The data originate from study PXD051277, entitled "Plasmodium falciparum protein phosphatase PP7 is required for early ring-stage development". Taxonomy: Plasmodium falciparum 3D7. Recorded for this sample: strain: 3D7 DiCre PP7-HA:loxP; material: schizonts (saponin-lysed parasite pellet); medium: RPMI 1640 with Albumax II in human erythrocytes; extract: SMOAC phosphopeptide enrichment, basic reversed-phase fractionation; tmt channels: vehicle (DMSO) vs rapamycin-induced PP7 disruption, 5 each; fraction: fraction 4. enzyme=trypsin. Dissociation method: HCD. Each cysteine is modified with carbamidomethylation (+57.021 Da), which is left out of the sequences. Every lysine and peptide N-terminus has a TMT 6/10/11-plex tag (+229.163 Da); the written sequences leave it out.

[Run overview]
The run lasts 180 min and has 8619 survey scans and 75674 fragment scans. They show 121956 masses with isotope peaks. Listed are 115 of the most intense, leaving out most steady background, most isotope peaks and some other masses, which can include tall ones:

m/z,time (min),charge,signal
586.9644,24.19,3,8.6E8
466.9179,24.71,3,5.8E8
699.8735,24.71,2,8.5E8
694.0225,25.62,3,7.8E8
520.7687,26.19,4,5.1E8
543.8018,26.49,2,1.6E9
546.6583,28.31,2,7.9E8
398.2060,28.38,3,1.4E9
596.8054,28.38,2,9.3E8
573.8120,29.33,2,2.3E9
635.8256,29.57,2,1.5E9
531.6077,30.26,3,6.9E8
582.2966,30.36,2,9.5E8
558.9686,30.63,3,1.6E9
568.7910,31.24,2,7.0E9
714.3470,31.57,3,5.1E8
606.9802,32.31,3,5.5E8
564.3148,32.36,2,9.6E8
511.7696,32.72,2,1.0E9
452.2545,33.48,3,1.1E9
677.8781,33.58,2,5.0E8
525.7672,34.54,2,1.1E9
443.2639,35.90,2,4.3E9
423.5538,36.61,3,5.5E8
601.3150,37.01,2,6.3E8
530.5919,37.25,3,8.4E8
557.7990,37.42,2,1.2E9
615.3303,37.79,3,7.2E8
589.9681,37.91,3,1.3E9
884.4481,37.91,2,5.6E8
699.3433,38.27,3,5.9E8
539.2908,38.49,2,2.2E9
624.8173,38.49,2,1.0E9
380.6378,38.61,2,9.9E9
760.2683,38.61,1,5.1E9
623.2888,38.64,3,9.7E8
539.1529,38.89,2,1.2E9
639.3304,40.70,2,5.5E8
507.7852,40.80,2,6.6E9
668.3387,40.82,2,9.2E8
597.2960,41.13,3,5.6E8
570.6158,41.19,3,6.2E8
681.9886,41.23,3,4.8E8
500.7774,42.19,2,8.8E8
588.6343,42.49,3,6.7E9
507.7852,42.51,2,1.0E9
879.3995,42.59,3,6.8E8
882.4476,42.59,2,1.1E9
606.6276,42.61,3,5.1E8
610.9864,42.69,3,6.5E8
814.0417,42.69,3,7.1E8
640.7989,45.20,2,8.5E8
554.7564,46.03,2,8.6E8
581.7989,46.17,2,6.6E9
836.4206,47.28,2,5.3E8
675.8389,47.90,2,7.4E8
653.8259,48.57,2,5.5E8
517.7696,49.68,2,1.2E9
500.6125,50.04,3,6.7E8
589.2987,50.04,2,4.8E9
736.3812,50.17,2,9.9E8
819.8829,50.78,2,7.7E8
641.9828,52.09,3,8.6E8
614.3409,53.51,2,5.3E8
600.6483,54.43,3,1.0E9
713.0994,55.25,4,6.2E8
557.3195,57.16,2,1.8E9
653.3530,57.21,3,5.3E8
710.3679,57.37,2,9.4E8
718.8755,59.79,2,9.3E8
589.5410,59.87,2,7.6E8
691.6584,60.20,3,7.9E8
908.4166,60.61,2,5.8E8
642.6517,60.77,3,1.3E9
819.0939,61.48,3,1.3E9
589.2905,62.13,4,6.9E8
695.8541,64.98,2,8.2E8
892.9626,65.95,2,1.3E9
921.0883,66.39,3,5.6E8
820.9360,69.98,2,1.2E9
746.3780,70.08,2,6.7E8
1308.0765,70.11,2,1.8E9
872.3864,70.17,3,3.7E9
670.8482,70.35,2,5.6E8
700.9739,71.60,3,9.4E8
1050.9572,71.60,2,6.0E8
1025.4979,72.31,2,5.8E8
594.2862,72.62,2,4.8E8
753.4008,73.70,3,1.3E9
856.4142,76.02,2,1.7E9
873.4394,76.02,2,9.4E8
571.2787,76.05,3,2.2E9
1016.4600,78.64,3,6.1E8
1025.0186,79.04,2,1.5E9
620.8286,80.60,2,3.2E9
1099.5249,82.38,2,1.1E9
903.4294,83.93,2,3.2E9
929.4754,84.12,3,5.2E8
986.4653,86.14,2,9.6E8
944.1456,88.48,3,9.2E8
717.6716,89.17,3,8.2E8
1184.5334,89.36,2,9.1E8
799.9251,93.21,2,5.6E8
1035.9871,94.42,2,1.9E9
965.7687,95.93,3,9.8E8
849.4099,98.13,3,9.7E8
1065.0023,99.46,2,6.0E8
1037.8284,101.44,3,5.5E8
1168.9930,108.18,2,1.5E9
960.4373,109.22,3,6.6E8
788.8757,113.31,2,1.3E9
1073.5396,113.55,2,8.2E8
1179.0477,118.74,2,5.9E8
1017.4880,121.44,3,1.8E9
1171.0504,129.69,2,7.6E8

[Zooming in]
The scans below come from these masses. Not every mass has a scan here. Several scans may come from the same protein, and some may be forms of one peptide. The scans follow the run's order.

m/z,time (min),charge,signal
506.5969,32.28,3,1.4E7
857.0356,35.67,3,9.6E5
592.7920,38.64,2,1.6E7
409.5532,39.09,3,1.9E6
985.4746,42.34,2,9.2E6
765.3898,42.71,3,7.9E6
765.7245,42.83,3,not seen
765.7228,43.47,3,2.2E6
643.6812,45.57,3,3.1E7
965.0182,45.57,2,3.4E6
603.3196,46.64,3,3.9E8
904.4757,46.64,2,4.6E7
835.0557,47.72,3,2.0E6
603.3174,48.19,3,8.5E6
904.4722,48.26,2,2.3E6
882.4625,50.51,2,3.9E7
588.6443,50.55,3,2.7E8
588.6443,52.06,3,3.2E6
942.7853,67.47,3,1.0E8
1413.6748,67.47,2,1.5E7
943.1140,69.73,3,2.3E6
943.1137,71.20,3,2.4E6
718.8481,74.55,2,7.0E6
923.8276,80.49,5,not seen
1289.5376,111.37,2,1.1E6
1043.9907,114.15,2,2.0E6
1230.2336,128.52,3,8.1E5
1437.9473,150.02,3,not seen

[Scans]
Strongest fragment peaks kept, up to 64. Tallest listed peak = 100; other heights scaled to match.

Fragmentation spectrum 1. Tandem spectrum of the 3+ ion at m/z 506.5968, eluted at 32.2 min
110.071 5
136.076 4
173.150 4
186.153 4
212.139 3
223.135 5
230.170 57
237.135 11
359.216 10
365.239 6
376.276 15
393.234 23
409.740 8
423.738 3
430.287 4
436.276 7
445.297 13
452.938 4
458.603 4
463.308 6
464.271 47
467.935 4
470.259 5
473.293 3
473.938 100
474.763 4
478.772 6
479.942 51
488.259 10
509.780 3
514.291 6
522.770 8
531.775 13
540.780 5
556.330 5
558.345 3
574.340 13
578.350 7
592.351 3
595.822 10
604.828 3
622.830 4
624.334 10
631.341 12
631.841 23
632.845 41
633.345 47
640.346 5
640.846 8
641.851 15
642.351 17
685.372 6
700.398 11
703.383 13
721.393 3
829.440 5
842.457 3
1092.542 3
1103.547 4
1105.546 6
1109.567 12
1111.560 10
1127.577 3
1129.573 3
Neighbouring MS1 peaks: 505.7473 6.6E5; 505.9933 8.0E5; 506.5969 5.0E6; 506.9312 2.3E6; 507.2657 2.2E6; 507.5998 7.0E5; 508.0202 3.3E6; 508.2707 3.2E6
Sequence: YAPREES[Phospho]K (prob. 99%)
Source protein: DNA 3'-5' helicase (PF3D7_1429900, Q8ILG5)
Fragment assignments:
mz,ion
136.08,Imm-Y
230.17,cleaved tag
359.22,b4^2+
365.24,a1
376.28,y1
393.23,b1
423.74,b5^2+
436.28,a2
445.30,y2-H3PO4
464.27,b2
473.94,prec-H3PO4^3+
478.77,y6-H3PO4^2+
488.26,b6^2+
514.29,y7-H3PO4^2+
522.77,b7-H3PO4^2+
574.34,y3-H3PO4
700.40,b4-NH3
703.38,y4-H3PO4
829.44,b5-NH3

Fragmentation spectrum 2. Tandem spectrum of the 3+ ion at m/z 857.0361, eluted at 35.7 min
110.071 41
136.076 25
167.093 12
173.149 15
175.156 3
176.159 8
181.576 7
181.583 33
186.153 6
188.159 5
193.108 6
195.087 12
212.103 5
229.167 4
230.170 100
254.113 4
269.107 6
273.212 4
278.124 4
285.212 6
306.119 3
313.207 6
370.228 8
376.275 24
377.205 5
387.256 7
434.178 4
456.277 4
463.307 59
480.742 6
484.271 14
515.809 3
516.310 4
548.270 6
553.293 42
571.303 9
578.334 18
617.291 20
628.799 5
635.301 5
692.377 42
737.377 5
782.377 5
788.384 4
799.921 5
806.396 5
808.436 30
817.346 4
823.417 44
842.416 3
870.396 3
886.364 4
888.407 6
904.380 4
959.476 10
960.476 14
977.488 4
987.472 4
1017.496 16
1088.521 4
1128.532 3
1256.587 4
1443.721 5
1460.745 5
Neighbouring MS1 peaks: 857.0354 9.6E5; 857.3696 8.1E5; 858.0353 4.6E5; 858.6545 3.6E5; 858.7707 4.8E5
Sequence: M[Oxidation]GNSPS[Phospho]SYM[Oxidation]QQGHMNDSK (prob. 45%) / M[Oxidation]GNSPSS[Phospho]YM[Oxidation]QQGHMNDSK (prob. 40%) / M[Oxidation]GNS[Phospho]PSSYM[Oxidation]QQGHMNDSK (prob. 10%)
Source protein: Dynamin-like protein (PF3D7_1145400, Q8IHR4)
Fragment assignments, taking the likeliest candidate:
mz,ion
110.07,Imm-H
136.08,Imm-Y
167.09,int GH-CO
195.09,int GH
230.17,cleaved tag
269.11,int HM
370.23,b2-CH4SO
376.28,y1
377.21,b1
463.31,y2
480.74,y6^2+
484.27,b3-CH4SO
548.27,b3
571.30,b4-CH4SO
578.33,y3
617.29,b4-H2O
628.80,y9-NH3^2+
635.30,b4
692.38,y4
806.40,y5-NH3
823.42,y5
888.41,b7-H3PO4
960.48,y6
1017.50,y7
1128.53,y8-NH3
1256.59,y9-NH3

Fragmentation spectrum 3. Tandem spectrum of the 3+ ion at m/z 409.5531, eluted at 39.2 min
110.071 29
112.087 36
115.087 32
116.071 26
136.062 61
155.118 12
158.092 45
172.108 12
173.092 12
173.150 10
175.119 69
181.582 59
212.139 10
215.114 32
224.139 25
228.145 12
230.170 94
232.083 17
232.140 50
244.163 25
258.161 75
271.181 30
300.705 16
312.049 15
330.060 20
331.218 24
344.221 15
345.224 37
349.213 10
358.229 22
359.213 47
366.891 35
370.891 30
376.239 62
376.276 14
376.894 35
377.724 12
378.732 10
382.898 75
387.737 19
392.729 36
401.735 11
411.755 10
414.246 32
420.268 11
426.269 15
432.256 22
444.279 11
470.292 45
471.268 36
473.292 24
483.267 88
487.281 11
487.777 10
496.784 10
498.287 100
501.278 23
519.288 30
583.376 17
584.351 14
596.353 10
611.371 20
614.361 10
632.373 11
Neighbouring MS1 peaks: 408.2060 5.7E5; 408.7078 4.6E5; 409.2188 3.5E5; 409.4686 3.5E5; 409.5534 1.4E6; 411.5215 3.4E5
Sequence: ERLS[Phospho]SLGR (prob. 80%) / ERLSS[Phospho]LGR (prob. 15%)
Source protein: Large ribosomal subunit protein eL42 (RPL44, O97231)
Fragment assignments, taking the likeliest candidate:
mz,ion
112.09,Imm-R-NH3
158.09,y1-NH3
175.12,y1
215.11,y2-NH3
230.17,cleaved tag
232.14,y2
258.16,b2^2+
331.22,a1
345.22,y3
349.21,b4-H3PO4^2+
359.21,b1
376.89,prec-H3PO4^3+
392.73,b5-H3PO4^2+
414.25,y4-H2O
432.26,y4
498.29,b2-NH3
501.28,y5-H3PO4
611.37,b3-NH3
614.36,y6-H3PO4

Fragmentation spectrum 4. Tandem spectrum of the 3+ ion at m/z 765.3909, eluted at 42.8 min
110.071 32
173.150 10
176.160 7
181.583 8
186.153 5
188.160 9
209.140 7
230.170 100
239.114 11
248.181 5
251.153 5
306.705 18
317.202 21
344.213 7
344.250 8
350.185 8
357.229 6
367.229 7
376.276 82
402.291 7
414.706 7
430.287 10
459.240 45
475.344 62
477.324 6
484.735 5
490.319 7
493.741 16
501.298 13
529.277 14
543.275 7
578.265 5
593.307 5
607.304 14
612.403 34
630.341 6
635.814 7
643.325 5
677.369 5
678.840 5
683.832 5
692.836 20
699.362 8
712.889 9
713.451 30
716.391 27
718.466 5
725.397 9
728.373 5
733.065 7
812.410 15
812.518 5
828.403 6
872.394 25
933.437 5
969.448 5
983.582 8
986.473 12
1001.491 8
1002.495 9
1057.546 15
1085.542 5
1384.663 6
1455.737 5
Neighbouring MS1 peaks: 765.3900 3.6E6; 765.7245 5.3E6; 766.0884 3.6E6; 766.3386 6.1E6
Sequence: RDES[Phospho]ETGVQGNVTHVK (prob. 99%)
Source protein: DNA 3'-5' helicase (PF3D7_1429900, Q8ILG5)
Fragment assignments:
mz,ion
110.07,Imm-H
230.17,cleaved tag
239.11,int TH
251.15,b2^2+
306.71,y3^2+
350.19,b4-H3PO4^2+
357.23,y4^2+
376.28,y1
414.71,b5-H3PO4^2+
475.34,y2
493.74,b7-H3PO4^2+
501.30,b2
543.28,b8-H3PO4^2+
607.30,b9-H3PO4^2+
612.40,y3
630.34,b3
635.81,b10-H3PO4^2+
692.84,b11-H3PO4^2+
699.36,b4-H3PO4
713.45,y4
812.52,y5
828.40,b5-H3PO4
983.58,y7
986.47,b7-H3PO4
1085.54,b8-H3PO4
1384.66,b11-H3PO4

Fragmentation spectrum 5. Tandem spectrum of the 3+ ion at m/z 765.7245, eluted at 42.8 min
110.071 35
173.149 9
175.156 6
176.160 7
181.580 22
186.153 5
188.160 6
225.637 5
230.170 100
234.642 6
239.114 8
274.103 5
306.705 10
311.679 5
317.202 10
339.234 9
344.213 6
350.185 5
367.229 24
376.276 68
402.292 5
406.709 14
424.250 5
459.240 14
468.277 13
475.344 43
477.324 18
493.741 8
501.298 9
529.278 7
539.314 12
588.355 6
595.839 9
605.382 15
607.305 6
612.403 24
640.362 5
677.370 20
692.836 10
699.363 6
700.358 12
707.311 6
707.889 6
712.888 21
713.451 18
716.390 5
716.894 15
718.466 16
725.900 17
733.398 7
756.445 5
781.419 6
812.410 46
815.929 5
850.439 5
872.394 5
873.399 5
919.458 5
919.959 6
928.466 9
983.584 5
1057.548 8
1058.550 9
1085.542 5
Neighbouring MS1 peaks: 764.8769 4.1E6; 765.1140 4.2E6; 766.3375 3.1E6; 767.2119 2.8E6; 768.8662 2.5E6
Sequence: RDES[Phospho]ETGVQGNVTHVK picked at isotope +1 (prob. 95%)
Source protein: DNA 3'-5' helicase (PF3D7_1429900, Q8ILG5)
Fragment assignments:
mz,ion
110.07,Imm-H
230.17,cleaved tag
306.71,y3^2+
350.19,b4-H3PO4^2+
376.28,y1
475.34,y2
493.74,b7-H3PO4^2+
501.30,b2
607.31,b9-H3PO4^2+
612.40,y3
692.84,b11-H3PO4^2+
699.36,b4-H3PO4
713.45,y4
983.58,y7
1085.54,b8-H3PO4

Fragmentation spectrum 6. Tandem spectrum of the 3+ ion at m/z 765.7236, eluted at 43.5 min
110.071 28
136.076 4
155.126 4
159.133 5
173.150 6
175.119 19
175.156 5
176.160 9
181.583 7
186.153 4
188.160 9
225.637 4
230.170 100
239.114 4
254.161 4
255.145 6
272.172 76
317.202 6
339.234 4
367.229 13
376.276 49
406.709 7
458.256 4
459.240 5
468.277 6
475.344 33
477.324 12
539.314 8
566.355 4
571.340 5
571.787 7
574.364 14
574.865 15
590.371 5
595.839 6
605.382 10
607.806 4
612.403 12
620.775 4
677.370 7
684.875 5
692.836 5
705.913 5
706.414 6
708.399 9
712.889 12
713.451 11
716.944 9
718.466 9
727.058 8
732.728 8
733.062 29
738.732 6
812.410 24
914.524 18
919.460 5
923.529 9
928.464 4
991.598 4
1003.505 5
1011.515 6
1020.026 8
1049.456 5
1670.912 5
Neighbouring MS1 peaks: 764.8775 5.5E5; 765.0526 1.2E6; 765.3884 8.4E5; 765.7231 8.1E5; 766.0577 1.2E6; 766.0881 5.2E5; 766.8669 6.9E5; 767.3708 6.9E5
Sequence: RDES[Phospho]ETGVQGNVTHVK picked at isotope +1 (prob. 55%) / RDESET[Phospho]GVQGNVTHVK picked at isotope +1 (prob. 30%) / another sequence or form (prob. 15%)
Source protein: DNA 3'-5' helicase (PF3D7_1429900, Q8ILG5)
Fragment assignments, taking the likeliest candidate:
mz,ion
110.07,Imm-H
230.17,cleaved tag
376.28,y1
475.34,y2
612.40,y3
692.84,b11-H3PO4^2+
713.45,y4
732.73,prec-H3PO4^3+
733.06,prec-H3PO4^3+ M+1

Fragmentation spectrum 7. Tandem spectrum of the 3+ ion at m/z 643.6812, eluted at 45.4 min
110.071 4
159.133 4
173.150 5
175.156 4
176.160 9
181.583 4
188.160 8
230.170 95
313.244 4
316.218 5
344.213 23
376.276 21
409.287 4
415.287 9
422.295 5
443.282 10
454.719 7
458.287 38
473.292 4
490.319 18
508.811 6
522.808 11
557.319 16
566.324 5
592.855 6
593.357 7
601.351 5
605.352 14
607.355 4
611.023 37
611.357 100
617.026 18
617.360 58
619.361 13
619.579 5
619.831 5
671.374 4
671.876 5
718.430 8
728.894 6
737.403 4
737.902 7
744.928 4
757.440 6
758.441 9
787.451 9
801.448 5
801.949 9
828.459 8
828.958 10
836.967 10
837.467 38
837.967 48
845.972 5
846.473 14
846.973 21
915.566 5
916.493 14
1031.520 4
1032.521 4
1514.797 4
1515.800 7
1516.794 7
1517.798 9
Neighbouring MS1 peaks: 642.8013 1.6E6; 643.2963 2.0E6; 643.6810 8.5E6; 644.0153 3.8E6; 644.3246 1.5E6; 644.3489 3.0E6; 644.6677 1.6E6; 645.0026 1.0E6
Sequence: NVKDES[Phospho]VENK (prob. 99%)
Source protein: Serine/threonine protein kinase, putative (PF3D7_1450000, Q8IKX5)
Fragment assignments:
mz,ion
230.17,cleaved tag
316.22,a1
344.21,b1
376.28,y1
415.29,a2
443.28,b2
458.29,b4^2+
473.29,y2-NH3
490.32,y2
522.81,b5^2+
557.32,b6-H3PO4^2+
601.35,y3-H2O
611.02,prec-H3PO4^3+
619.36,y3
671.37,b8-H3PO4^2+
671.88,b8-H3PO4^2+ M+1
718.43,y4
787.45,y5-H3PO4
915.57,b4
916.49,y6-H3PO4
1031.52,y7-H3PO4
1032.52,y7-H3PO4 M+1

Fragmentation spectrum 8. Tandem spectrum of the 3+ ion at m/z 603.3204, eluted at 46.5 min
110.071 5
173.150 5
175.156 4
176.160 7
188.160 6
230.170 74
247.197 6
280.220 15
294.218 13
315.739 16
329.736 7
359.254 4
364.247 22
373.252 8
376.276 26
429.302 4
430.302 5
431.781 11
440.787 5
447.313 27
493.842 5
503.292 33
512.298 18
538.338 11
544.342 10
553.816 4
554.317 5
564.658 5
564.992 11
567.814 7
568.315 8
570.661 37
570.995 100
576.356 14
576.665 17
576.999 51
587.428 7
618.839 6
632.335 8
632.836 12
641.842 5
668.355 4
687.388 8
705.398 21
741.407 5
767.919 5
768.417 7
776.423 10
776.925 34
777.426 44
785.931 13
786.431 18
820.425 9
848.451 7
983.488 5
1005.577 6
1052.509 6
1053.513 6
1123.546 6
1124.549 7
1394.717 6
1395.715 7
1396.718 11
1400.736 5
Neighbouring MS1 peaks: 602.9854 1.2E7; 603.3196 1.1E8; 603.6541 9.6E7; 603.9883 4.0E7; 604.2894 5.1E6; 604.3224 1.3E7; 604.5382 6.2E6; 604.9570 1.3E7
Sequence: KAS[Phospho]YDEEAK (prob. 99%)
Source protein: Serine/threonine protein kinase, putative (PF3D7_1450000, Q8IKX5)
Fragment assignments:
mz,ion
230.17,cleaved tag
294.22,b1^2+
329.74,b2^2+
364.25,b3-H3PO4^2+
376.28,y1
429.30,y2-H2O
447.31,y2
503.29,b5-H3PO4^2+
567.81,b6-H3PO4^2+
568.32,b6-H3PO4^2+ M+1
570.66,prec-H3PO4^3+
576.36,y3
587.43,b1
632.34,b7-H3PO4^2+
632.84,b7-H3PO4^2+ M+1
687.39,y4-H2O
705.40,y4
820.43,y5
983.49,y6
1005.58,b5-H3PO4
1052.51,y7-H3PO4
1053.51,y7-H3PO4 M+1
1123.55,y8-H3PO4
1124.55,y8-H3PO4 M+1

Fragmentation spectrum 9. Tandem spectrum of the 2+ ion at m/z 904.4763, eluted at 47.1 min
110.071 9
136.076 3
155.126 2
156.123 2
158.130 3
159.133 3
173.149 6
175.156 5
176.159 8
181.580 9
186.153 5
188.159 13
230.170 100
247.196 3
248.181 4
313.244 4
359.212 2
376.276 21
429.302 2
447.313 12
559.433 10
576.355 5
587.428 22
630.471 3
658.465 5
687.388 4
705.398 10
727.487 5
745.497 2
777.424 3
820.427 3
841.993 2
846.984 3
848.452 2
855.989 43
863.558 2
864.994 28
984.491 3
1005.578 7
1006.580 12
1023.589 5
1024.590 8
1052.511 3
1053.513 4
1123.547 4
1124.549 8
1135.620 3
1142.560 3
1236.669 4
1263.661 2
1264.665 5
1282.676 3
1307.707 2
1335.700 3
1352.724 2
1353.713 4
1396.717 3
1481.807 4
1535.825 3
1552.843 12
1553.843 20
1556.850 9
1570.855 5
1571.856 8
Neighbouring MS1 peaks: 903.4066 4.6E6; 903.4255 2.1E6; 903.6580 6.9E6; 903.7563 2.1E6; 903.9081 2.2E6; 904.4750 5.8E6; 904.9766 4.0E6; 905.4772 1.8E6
Same neutral mass as scan 8, in a different charge state. Recurring here: that scan's b1, y1, y2, y3, y4 and y5.
Sequence: KAS[Phospho]YDEEAK (prob. 99%)
Source protein: Serine/threonine protein kinase, putative (PF3D7_1450000, Q8IKX5)
Fragment assignments:
mz,ion
136.08,Imm-Y
230.17,cleaved tag
376.28,y1
429.30,y2-H2O
447.31,y2
559.43,a1
576.36,y3
587.43,b1
630.47,a2
658.47,b2
687.39,y4-H2O
705.40,y4
727.49,b3-H3PO4
820.43,y5
1005.58,b5-H3PO4
1052.51,y7-H3PO4
1123.55,y8-H3PO4
1263.66,b7-H3PO4

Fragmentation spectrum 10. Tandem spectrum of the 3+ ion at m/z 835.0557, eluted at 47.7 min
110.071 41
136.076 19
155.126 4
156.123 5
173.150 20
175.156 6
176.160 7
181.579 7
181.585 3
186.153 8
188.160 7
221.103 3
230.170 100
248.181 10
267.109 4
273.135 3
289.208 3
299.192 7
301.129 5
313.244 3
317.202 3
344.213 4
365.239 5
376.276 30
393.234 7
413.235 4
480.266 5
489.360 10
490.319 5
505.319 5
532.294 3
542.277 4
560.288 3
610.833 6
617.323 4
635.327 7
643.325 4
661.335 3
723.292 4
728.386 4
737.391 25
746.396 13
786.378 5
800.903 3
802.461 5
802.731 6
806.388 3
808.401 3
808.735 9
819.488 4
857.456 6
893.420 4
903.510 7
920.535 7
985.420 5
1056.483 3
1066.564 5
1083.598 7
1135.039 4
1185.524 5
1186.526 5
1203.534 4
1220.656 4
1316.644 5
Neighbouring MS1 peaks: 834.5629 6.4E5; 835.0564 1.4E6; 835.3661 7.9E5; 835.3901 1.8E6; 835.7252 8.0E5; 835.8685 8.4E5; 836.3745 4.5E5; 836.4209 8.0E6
Sequence: SNETYS[Phospho]YEHYTGTERK (prob. 50%) / S[Phospho]NETYSYEHYTGTERK (prob. 30%) / SNET[Phospho]YSYEHYTGTERK (prob. 15%)
Source protein: DNA 3'-5' helicase (PF3D7_1429900, Q8ILG5)
Fragment assignments, taking the likeliest candidate:
mz,ion
110.07,Imm-H
136.08,Imm-Y
230.17,cleaved tag
289.21,a1
317.20,b1
376.28,y1
413.24,b2-H2O
532.29,a3
542.28,b3-H2O
560.29,b3
610.83,y8^2+
643.33,b4-H2O
661.34,b4
802.46,y5-NH3
806.39,b5-H2O
819.49,y5
893.42,b6-H3PO4
903.51,y6-NH3
920.54,y6
1056.48,b7-H3PO4
1066.56,y7-NH3
1083.60,y7
1185.52,b8-H3PO4
1186.53,b8-H3PO4 M+1
1220.66,y8

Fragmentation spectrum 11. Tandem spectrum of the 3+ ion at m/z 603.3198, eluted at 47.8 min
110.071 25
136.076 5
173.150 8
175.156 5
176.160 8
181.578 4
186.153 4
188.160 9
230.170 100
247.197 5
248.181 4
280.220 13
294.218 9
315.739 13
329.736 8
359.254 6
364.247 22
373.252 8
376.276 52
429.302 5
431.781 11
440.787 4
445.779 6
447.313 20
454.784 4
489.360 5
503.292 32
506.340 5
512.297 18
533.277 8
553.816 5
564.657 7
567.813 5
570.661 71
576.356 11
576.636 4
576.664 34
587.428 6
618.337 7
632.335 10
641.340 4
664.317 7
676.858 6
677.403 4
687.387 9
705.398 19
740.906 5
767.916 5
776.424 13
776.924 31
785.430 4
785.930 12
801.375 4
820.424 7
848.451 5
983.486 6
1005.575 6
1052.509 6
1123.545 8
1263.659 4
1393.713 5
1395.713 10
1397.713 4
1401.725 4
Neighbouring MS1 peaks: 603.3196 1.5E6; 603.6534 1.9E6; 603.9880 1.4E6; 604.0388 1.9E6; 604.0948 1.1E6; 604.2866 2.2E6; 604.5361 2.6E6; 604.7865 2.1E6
The same neutral mass as scan 9, in a different charge state. Shared peaks include scan 9's b1, y1, y2, y3, y4 and y5.
Sequence: KAS[Phospho]YDEEAK (prob. 99%)
Source protein: Serine/threonine protein kinase, putative (PF3D7_1450000, Q8IKX5)
Fragment assignments:
mz,ion
136.08,Imm-Y
230.17,cleaved tag
294.22,b1^2+
329.74,b2^2+
364.25,b3-H3PO4^2+
376.28,y1
429.30,y2-H2O
445.78,b4-H3PO4^2+
447.31,y2
503.29,b5-H3PO4^2+
567.81,b6-H3PO4^2+
570.66,prec-H3PO4^3+
576.36,y3
587.43,b1
632.34,b7-H3PO4^2+
687.39,y4-H2O
705.40,y4
820.42,y5
983.49,y6
1005.58,b5-H3PO4
1052.51,y7-H3PO4
1123.55,y8-H3PO4
1263.66,b7-H3PO4

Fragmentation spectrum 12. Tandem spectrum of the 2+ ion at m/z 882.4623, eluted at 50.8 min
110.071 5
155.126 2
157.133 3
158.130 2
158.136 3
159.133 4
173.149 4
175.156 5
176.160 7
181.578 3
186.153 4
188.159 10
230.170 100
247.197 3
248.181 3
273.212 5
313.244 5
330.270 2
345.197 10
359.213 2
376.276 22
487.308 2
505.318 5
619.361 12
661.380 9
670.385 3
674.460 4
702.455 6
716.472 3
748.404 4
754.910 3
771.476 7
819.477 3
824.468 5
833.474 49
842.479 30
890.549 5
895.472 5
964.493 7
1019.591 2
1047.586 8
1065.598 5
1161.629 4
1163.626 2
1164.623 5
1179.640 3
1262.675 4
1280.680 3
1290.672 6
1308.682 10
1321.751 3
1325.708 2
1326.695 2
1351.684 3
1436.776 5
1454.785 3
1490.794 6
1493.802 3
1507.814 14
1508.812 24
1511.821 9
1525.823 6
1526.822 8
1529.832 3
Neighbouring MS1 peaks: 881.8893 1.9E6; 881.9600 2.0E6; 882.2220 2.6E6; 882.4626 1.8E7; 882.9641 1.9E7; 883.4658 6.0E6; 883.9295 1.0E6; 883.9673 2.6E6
Sequence: DKS[Phospho]FENEK (prob. 99%)
Source protein: Serine/threonine protein kinase, putative (PF3D7_1450000, Q8IKX5)
Fragment assignments:
mz,ion
230.17,cleaved tag
345.20,b1
376.28,y1
487.31,y2-H2O
505.32,y2
619.36,y3
661.38,y7-H3PO4^2+
674.46,a2
702.46,b2
748.40,y4
771.48,b3-H3PO4
833.47,prec-H3PO4^2+
895.47,y5
964.49,y6-H3PO4
1047.59,b5-H3PO4
1161.63,b6-H3PO4
1290.67,b7-H3PO4
1321.75,y7-H3PO4

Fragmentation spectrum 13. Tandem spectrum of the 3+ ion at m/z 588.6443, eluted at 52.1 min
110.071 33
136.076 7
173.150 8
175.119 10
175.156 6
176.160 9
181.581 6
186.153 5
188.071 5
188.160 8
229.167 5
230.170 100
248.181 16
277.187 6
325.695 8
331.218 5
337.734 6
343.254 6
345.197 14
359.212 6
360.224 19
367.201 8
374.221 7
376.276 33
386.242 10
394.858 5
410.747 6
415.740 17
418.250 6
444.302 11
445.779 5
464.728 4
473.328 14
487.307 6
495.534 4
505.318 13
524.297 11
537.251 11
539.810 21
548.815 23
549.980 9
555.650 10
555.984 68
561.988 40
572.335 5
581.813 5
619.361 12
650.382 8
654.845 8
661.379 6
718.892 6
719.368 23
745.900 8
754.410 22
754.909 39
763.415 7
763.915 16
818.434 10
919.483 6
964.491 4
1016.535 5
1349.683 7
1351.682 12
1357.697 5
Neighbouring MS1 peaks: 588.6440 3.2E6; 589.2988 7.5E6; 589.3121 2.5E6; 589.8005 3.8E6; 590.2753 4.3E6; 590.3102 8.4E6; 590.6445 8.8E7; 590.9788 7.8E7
The same neutral mass as scan 12, in a different charge state. Shared peaks include scan 12's b1, y1, y2 and y3.
Sequence: DKS[Phospho]FENEK (prob. 99%)
Source protein: Serine/threonine protein kinase, putative (PF3D7_1450000, Q8IKX5)
Fragment assignments:
mz,ion
230.17,cleaved tag
345.20,b1
376.28,y1
386.24,b3-H3PO4^2+
487.31,y2-H2O
505.32,y2
524.30,b5-H3PO4^2+
555.98,prec-H3PO4^3+
619.36,y3
661.38,y7-H3PO4^2+
964.49,y6-H3PO4

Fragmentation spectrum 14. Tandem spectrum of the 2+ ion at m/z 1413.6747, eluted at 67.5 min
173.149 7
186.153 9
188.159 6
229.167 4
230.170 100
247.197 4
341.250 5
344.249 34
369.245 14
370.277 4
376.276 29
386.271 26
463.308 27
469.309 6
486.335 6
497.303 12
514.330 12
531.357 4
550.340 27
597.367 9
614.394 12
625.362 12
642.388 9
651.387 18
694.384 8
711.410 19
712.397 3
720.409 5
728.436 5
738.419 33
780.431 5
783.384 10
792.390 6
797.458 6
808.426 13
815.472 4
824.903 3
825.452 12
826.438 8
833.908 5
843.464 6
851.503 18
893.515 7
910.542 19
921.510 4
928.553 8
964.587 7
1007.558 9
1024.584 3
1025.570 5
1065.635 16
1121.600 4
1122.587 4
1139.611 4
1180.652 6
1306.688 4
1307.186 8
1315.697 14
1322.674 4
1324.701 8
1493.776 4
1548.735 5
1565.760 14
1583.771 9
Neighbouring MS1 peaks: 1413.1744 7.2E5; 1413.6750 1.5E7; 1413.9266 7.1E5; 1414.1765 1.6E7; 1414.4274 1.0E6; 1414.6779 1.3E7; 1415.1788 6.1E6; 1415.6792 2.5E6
Sequence: RQQSNIS[Phospho]NS[Phospho]NQDTLLSTSSK (prob. 75%) / RQQSNIS[Phospho]NSNQDT[Phospho]LLSTSSK (prob. 15%) / RQQSNISNS[Phospho]NQDT[Phospho]LLSTSSK (prob. 5%)
Source protein: Dynamin-like protein (PF3D7_1145400, Q8IHR4)
Fragment assignments, taking the likeliest candidate:
mz,ion
230.17,cleaved tag
376.28,y1
386.27,b1
463.31,y2
486.34,a2
497.30,b2-NH3
514.33,b2
550.34,y3
614.39,a3
625.36,b3-NH3
642.39,b3
651.39,y4
711.41,b4-H2O
712.40,b4-NH3
720.41,y5-H2O
738.42,y5
815.47,a5
825.45,b5-H2O
826.44,b5-NH3
843.46,b5
851.50,y6
964.59,y7
1025.57,b7-H3PO4
1065.64,y8
1139.61,b8-H3PO4
1180.65,y9

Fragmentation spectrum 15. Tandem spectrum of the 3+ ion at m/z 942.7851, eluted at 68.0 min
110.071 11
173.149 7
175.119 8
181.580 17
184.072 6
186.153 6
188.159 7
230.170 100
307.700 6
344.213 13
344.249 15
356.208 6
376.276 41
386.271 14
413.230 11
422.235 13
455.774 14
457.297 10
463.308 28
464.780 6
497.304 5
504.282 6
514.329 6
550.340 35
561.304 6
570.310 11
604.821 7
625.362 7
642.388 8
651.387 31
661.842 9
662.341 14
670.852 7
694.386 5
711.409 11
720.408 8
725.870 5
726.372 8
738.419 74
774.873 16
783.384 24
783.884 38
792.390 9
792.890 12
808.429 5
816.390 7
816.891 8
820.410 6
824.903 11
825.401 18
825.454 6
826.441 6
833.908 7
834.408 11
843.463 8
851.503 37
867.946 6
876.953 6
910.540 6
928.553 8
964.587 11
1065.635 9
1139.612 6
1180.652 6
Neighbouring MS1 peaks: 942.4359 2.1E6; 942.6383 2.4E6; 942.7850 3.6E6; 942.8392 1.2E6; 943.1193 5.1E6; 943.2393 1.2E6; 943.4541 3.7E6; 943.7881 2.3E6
Sequence: RQQSNIS[Phospho]NS[Phospho]NQDTLLSTSSK (prob. 75%) / RQQS[Phospho]NISNS[Phospho]NQDTLLSTSSK (prob. 15%) / RQQSNIS[Phospho]NSNQDT[Phospho]LLSTSSK (prob. 5%)
Source protein: Dynamin-like protein (PF3D7_1145400, Q8IHR4)
Fragment assignments, taking the likeliest candidate:
mz,ion
230.17,cleaved tag
356.21,b4-H2O^2+
376.28,y1
386.27,b1
413.23,b5-H2O^2+
422.24,b5^2+
463.31,y2
497.30,b2-NH3
514.33,b2
550.34,y3
570.31,b8-H3PO4^2+
625.36,b3-NH3
642.39,b3
651.39,y4
711.41,b4-H2O
720.41,y5-H2O
738.42,y5
825.45,b5-H2O
826.44,b5-NH3
843.46,b5
851.50,y6
964.59,y7
1065.64,y8
1139.61,b8-H3PO4
1180.65,y9

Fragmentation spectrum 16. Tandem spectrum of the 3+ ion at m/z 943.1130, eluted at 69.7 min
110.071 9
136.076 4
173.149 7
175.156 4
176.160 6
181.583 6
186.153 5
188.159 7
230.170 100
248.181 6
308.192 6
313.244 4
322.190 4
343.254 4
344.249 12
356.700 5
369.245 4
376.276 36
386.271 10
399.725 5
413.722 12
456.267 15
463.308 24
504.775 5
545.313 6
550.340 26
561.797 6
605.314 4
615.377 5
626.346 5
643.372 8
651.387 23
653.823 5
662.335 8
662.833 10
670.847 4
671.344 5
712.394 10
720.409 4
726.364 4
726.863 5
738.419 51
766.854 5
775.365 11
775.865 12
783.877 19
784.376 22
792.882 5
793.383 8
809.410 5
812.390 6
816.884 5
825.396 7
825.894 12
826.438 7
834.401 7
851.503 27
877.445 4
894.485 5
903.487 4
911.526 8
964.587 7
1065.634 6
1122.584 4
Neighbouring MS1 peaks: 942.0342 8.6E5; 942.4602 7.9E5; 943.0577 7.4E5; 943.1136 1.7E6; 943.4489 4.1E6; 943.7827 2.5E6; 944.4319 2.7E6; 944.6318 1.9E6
Sequence: RQQ[Deamidated]SNIS[Phospho]NS[Phospho]NQDTLLSTSSK (prob. 60%) / RQ[Deamidated]QSNIS[Phospho]NS[Phospho]NQDTLLSTSSK (prob. 30%)
Source protein: Dynamin-like protein (PF3D7_1145400, Q8IHR4)
Fragment assignments, taking the likeliest candidate:
mz,ion
230.17,cleaved tag
322.19,b3^2+
356.70,b4-H2O^2+
376.28,y1
386.27,b1
413.72,b5-H2O^2+
463.31,y2
550.34,y3
615.38,a3
626.35,b3-NH3
643.37,b3
651.39,y4
712.39,b4-H2O
720.41,y5-H2O
738.42,y5
826.44,b5-H2O
851.50,y6
964.59,y7
1065.63,y8

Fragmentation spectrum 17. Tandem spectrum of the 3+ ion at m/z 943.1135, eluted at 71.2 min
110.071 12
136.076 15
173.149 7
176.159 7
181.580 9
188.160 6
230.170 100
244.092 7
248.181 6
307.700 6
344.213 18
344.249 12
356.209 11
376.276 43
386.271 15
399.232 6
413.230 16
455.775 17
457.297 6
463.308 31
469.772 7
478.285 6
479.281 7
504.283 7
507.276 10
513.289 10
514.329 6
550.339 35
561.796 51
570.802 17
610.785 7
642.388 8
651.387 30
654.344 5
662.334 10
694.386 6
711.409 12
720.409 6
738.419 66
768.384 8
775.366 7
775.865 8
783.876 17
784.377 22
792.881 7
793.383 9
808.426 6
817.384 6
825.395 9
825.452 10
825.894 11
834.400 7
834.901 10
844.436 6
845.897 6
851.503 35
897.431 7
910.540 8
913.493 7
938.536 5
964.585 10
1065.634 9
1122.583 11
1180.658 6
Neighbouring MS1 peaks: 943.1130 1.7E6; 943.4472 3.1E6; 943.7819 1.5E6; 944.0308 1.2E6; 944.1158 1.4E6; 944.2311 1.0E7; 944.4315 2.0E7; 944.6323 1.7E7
Sequence: RQQS[Phospho]NIS[Phospho]N[Deamidated]SNQDTLLSTSSK (prob. 80%) / RQQS[Phospho]NIS[Phospho]NSN[Deamidated]QDTLLSTSSK (prob. 5%) / another sequence or form (prob. 15%)
Source protein: Dynamin-like protein (PF3D7_1145400, Q8IHR4)
Fragment assignments, taking the likeliest candidate:
mz,ion
230.17,cleaved tag
244.09,int QD
356.21,b4-H3PO4^2+
376.28,y1
386.27,b1
413.23,b5-H3PO4^2+
463.31,y2
469.77,b6-H3PO4^2+
514.33,b2
550.34,y3
610.79,b8-H3PO4^2+
642.39,b3
651.39,y4
711.41,b4-H3PO4
720.41,y5-H2O
738.42,y5
825.45,b5-H3PO4
851.50,y6
938.54,b6-H3PO4
964.59,y7
1065.63,y8
1180.66,y9

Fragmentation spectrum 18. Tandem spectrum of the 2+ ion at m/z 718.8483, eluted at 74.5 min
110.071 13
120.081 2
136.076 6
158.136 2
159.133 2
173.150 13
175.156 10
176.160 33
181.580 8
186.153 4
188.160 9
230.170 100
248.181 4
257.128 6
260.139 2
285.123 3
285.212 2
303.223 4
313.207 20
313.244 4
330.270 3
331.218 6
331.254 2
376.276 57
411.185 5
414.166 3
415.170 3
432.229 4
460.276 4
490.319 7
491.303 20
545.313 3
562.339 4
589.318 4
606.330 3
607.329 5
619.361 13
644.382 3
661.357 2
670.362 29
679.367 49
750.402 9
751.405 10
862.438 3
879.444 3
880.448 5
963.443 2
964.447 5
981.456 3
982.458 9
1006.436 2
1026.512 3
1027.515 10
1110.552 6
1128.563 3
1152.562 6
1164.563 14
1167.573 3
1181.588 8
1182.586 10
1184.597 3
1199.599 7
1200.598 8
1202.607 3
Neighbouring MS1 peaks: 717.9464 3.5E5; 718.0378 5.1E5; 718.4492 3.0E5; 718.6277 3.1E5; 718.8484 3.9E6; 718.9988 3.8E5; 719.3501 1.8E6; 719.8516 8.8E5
Sequence: T[Phospho]FEMGADK (prob. 99%)
Source protein: Large ribosomal subunit protein eL42 (RPL44, O97231)
Fragment assignments:
mz,ion
120.08,Imm-F
230.17,cleaved tag
376.28,y1
411.19,b1
460.28,b2-H3PO4
491.30,y2
545.31,y3-NH3
562.34,y3
589.32,b3-H3PO4
619.36,y4
750.40,y5
879.44,y6
963.44,b7-H3PO4
1026.51,y7

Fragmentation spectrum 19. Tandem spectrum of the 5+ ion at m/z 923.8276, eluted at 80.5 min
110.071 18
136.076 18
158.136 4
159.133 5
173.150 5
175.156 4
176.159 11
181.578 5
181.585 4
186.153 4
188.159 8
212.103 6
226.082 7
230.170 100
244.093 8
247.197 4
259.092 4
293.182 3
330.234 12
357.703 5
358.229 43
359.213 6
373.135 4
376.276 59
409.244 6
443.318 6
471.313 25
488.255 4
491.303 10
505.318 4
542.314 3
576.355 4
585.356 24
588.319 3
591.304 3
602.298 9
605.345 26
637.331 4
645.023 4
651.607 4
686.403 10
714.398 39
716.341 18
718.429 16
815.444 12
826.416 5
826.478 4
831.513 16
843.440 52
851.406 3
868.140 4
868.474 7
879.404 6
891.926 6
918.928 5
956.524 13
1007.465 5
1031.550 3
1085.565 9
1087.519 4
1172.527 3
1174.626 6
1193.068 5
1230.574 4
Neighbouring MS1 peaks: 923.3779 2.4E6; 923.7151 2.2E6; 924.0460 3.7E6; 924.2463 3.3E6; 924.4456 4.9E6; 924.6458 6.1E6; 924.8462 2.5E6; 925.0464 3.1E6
Sequence: EENNYQNS[Phospho]LTNEHVHIPNYNLYQEENTRNENEK (prob. 50%) / EENNYQNSLT[Phospho]NEHVHIPNYNLYQEENTRNENEK (prob. 15%) / EENNYQNSLTNEHVHIPNY[Phospho]NLYQEENTRNENEK (prob. 15%) / another sequence or form (prob. 20%)
Source protein: DNA 3'-5' helicase (PF3D7_1429900, Q8ILG5)
Fragment assignments, taking the likeliest candidate:
mz,ion
110.07,Imm-H
136.08,Imm-Y
230.17,cleaved tag
359.21,b1
373.14,int EEN
376.28,y1
488.26,b2
505.32,y2
602.30,b3
716.34,b4
851.41,a5
879.40,b5
891.93,y12^2+
1007.47,b6

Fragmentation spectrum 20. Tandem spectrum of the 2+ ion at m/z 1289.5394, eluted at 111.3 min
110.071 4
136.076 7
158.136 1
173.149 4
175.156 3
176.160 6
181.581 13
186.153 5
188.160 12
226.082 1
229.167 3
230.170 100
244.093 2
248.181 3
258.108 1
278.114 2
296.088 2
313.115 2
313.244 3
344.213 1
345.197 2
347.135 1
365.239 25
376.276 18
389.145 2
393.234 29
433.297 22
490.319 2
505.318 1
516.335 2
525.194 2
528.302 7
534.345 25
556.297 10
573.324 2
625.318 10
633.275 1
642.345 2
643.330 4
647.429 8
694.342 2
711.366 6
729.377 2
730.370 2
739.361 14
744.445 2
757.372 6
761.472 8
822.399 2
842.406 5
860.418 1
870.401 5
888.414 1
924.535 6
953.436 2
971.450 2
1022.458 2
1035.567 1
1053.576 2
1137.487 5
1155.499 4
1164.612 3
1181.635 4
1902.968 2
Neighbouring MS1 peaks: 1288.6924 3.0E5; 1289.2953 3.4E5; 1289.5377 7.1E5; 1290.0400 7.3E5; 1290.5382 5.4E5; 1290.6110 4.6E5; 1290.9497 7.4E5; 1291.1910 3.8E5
Sequence: YYS[Phospho]NMM[Oxidation]S[Phospho]DQEYNITGK (prob. 95%)
Source protein: Dynamin-like protein (PF3D7_1145400, Q8IHR4)
Fragment assignments:
mz,ion
136.08,Imm-Y
230.17,cleaved tag
244.09,int DQ
258.11,int QE
278.11,int YN
365.24,a1
376.28,y1
393.23,b1
433.30,y2
516.34,y3-H2O
528.30,a2
534.35,y3
556.30,b2
625.32,b3-H3PO4
647.43,y4
739.36,b4-H3PO4
744.45,y5-NH3
761.47,y5
870.40,b5-H3PO4
924.54,y6
1035.57,y7-H2O
1053.58,y7
1164.61,y8-NH3
1181.64,y8

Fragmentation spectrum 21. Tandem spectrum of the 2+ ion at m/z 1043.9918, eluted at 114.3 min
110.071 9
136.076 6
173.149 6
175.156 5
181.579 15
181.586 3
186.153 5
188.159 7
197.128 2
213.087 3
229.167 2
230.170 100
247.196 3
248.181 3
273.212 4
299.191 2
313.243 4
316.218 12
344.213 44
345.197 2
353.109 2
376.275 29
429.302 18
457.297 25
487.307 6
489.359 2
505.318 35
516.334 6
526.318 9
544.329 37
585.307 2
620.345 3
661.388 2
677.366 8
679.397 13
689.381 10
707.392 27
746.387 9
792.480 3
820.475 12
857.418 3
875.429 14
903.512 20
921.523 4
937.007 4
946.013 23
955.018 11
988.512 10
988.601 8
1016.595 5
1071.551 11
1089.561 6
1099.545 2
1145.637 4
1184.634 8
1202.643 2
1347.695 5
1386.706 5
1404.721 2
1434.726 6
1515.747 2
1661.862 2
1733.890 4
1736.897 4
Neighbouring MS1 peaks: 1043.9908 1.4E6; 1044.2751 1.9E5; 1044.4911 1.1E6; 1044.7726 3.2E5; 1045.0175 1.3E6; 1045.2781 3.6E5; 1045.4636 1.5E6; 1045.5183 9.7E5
Sequence: NLSYIT[Phospho]IES[Phospho]GDEK (prob. 99%)
Source protein: DNA 3'-5' helicase (PF3D7_1429900, Q8ILG5)
Fragment assignments:
mz,ion
136.08,Imm-Y
230.17,cleaved tag
316.22,a1
344.21,b1
376.28,y1
429.30,a2
457.30,b2
487.31,y2-H2O
505.32,y2
516.33,a3
526.32,b3-H2O
544.33,b3
620.35,y3
677.37,y4
679.40,a4
689.38,b4-H2O
707.39,b4
746.39,y5-H3PO4
792.48,a5
820.48,b5
875.43,y6-H3PO4
903.51,b6-H3PO4
988.51,y7-H3PO4
1016.60,b7-H3PO4
1145.64,b8-H3PO4

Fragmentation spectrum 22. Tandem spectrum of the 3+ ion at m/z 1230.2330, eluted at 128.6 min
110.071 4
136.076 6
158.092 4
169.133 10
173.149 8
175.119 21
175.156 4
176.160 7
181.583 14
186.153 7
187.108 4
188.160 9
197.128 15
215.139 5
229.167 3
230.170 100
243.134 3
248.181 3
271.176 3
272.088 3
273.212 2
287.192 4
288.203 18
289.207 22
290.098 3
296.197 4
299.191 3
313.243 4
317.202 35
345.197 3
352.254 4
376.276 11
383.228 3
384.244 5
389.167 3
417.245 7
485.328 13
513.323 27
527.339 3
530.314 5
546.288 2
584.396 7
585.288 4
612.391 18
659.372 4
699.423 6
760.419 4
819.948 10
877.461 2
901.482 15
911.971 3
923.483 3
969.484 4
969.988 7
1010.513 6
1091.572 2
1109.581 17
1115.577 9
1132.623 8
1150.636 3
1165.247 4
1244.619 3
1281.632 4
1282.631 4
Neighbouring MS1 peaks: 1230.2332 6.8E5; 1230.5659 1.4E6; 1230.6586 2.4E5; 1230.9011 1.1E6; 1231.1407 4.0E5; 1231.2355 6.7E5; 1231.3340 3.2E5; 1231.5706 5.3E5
Sequence: SPVVSSDVDEIT[Phospho]DDS[Phospho]DKGDVSYTLEELR (prob. 99%)
Source protein: DNA 3'-5' helicase (PF3D7_1429900, Q8ILG5)
Fragment assignments:
mz,ion
136.08,Imm-Y
158.09,y1-NH3
169.13,int PV-CO
175.12,y1
187.11,int VS
197.13,int PV
215.14,int TL
230.17,cleaved tag
243.13,int EI
271.18,y2-NH3
272.09,int SSD-H2O
288.20,y2
289.21,a1
290.10,int SSD
296.20,int PVV
317.20,b1
383.23,int PVVS
389.17,int VSSD
417.25,y3
485.33,a3
513.32,b3
530.31,int DKG
546.29,y4
584.40,a4
585.29,int PVVSSD
612.39,b4
659.37,y5
699.42,b5
760.42,y6
819.95,y12^2+
877.46,y13^2+
901.48,b7
911.97,y14-H3PO4^2+
923.48,y7
969.48,y15-H3PO4^2+
969.99,y15-H3PO4^2+ M+1
1010.51,y8
1091.57,y9-H2O
1109.58,y9
1115.58,b9
1244.62,b10
1281.63,y11
1282.63,y11 M+1

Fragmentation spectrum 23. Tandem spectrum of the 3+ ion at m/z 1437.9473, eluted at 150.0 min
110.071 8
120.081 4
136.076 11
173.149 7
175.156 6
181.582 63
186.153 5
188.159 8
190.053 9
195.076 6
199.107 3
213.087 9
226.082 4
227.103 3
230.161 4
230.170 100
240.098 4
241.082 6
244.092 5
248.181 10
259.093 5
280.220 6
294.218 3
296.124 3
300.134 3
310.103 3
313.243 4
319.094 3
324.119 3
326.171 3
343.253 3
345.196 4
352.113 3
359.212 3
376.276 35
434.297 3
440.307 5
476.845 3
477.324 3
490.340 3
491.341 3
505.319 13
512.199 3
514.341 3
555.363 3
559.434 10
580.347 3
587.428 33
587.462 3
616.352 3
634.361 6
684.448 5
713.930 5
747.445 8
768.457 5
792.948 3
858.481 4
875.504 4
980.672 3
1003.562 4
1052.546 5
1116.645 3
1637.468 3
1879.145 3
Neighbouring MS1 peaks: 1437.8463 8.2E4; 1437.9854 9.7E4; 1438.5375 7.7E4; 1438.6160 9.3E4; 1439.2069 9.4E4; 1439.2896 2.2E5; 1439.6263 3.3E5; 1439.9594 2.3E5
Sequence: no peptide assigned

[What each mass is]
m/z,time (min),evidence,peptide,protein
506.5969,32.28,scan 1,YAPREES[Phospho]K,DNA 3'-5' helicase (Q8ILG5)
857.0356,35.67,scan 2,M[Oxidation]GNSPS[Phospho]SYM[Oxidation]QQGHMNDSK (site uncertain),Dynamin-like protein (Q8IHR4)
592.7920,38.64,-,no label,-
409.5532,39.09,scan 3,ERLS[Phospho]SLGR (site uncertain),RPL44
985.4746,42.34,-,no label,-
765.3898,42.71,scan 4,RDES[Phospho]ETGVQGNVTHVK,DNA 3'-5' helicase (Q8ILG5)
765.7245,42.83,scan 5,RDES[Phospho]ETGVQGNVTHVK picked at isotope +1,DNA 3'-5' helicase (Q8ILG5)
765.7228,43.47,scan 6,RDES[Phospho]ETGVQGNVTHVK picked at isotope +1 (site uncertain),DNA 3'-5' helicase (Q8ILG5)
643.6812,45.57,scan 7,NVKDES[Phospho]VENK,"Serine/threonine protein kinase, putative (Q8IKX5)"
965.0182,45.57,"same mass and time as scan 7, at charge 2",NVKDES[Phospho]VENK,"Serine/threonine protein kinase, putative (Q8IKX5)"
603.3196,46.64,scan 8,KAS[Phospho]YDEEAK,"Serine/threonine protein kinase, putative (Q8IKX5)"
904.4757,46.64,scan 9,KAS[Phospho]YDEEAK,"Serine/threonine protein kinase, putative (Q8IKX5)"
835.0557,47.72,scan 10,SNETYS[Phospho]YEHYTGTERK (site uncertain),DNA 3'-5' helicase (Q8ILG5)
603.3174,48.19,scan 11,KAS[Phospho]YDEEAK,"Serine/threonine protein kinase, putative (Q8IKX5)"
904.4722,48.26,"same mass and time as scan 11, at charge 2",KAS[Phospho]YDEEAK,"Serine/threonine protein kinase, putative (Q8IKX5)"
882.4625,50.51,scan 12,DKS[Phospho]FENEK,"Serine/threonine protein kinase, putative (Q8IKX5)"
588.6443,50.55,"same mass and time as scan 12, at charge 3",DKS[Phospho]FENEK,"Serine/threonine protein kinase, putative (Q8IKX5)"
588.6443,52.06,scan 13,DKS[Phospho]FENEK,"Serine/threonine protein kinase, putative (Q8IKX5)"
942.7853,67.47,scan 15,RQQSNIS[Phospho]NS[Phospho]NQDTLLSTSSK (site uncertain),Dynamin-like protein (Q8IHR4)
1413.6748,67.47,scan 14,RQQSNIS[Phospho]NS[Phospho]NQDTLLSTSSK (site uncertain),Dynamin-like protein (Q8IHR4)
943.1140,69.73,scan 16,RQQ[Deamidated]SNIS[Phospho]NS[Phospho]NQDTLLSTSSK (uncertain),Dynamin-like protein (Q8IHR4)
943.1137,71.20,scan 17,RQQS[Phospho]NIS[Phospho]N[Deamidated]SNQDTLLSTSSK (uncertain),Dynamin-like protein (Q8IHR4)
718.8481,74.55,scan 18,T[Phospho]FEMGADK,RPL44
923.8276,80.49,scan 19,EENNYQNS[Phospho]LTNEHVHIPNYNLYQEENTRNENEK (site uncertain),DNA 3'-5' helicase (Q8ILG5)
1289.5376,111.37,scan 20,YYS[Phospho]NMM[Oxidation]S[Phospho]DQEYNITGK,Dynamin-like protein (Q8IHR4)
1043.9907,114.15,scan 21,NLSYIT[Phospho]IES[Phospho]GDEK,DNA 3'-5' helicase (Q8ILG5)
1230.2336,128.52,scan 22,SPVVSSDVDEIT[Phospho]DDS[Phospho]DKGDVSYTLEELR,DNA 3'-5' helicase (Q8ILG5)
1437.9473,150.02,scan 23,no label,-

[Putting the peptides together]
- Scans 1, 4, 5, 6, 10, 19, 21 and 22: 6 peptides of DNA 3'-5' helicase (PF3D7_1429900, Q8ILG5). These scans cover residues 9-36, 797-809, 1021-1044, 1213-1228 and 1300-1332 of its 1440 residues.
- Scans 2, 14, 15, 16, 17 and 20: 3 peptides of Dynamin-like protein (PF3D7_1145400, Q8IHR4). These scans cover residues 554-589 and 799-816 of its 837 residues.
- Scans 3 and 18: 2 peptides of Large ribosomal subunit protein eL42 (RPL44, O97231). These scans cover residues 32-39 and 89-96 of its 104 residues.
- Scans 7, 8, 9, 11, 12 and 13: 3 peptides of Serine/threonine protein kinase, putative (PF3D7_1450000, Q8IKX5). These scans cover residues 15-24, 336-344 and 350-357 of its 376 residues.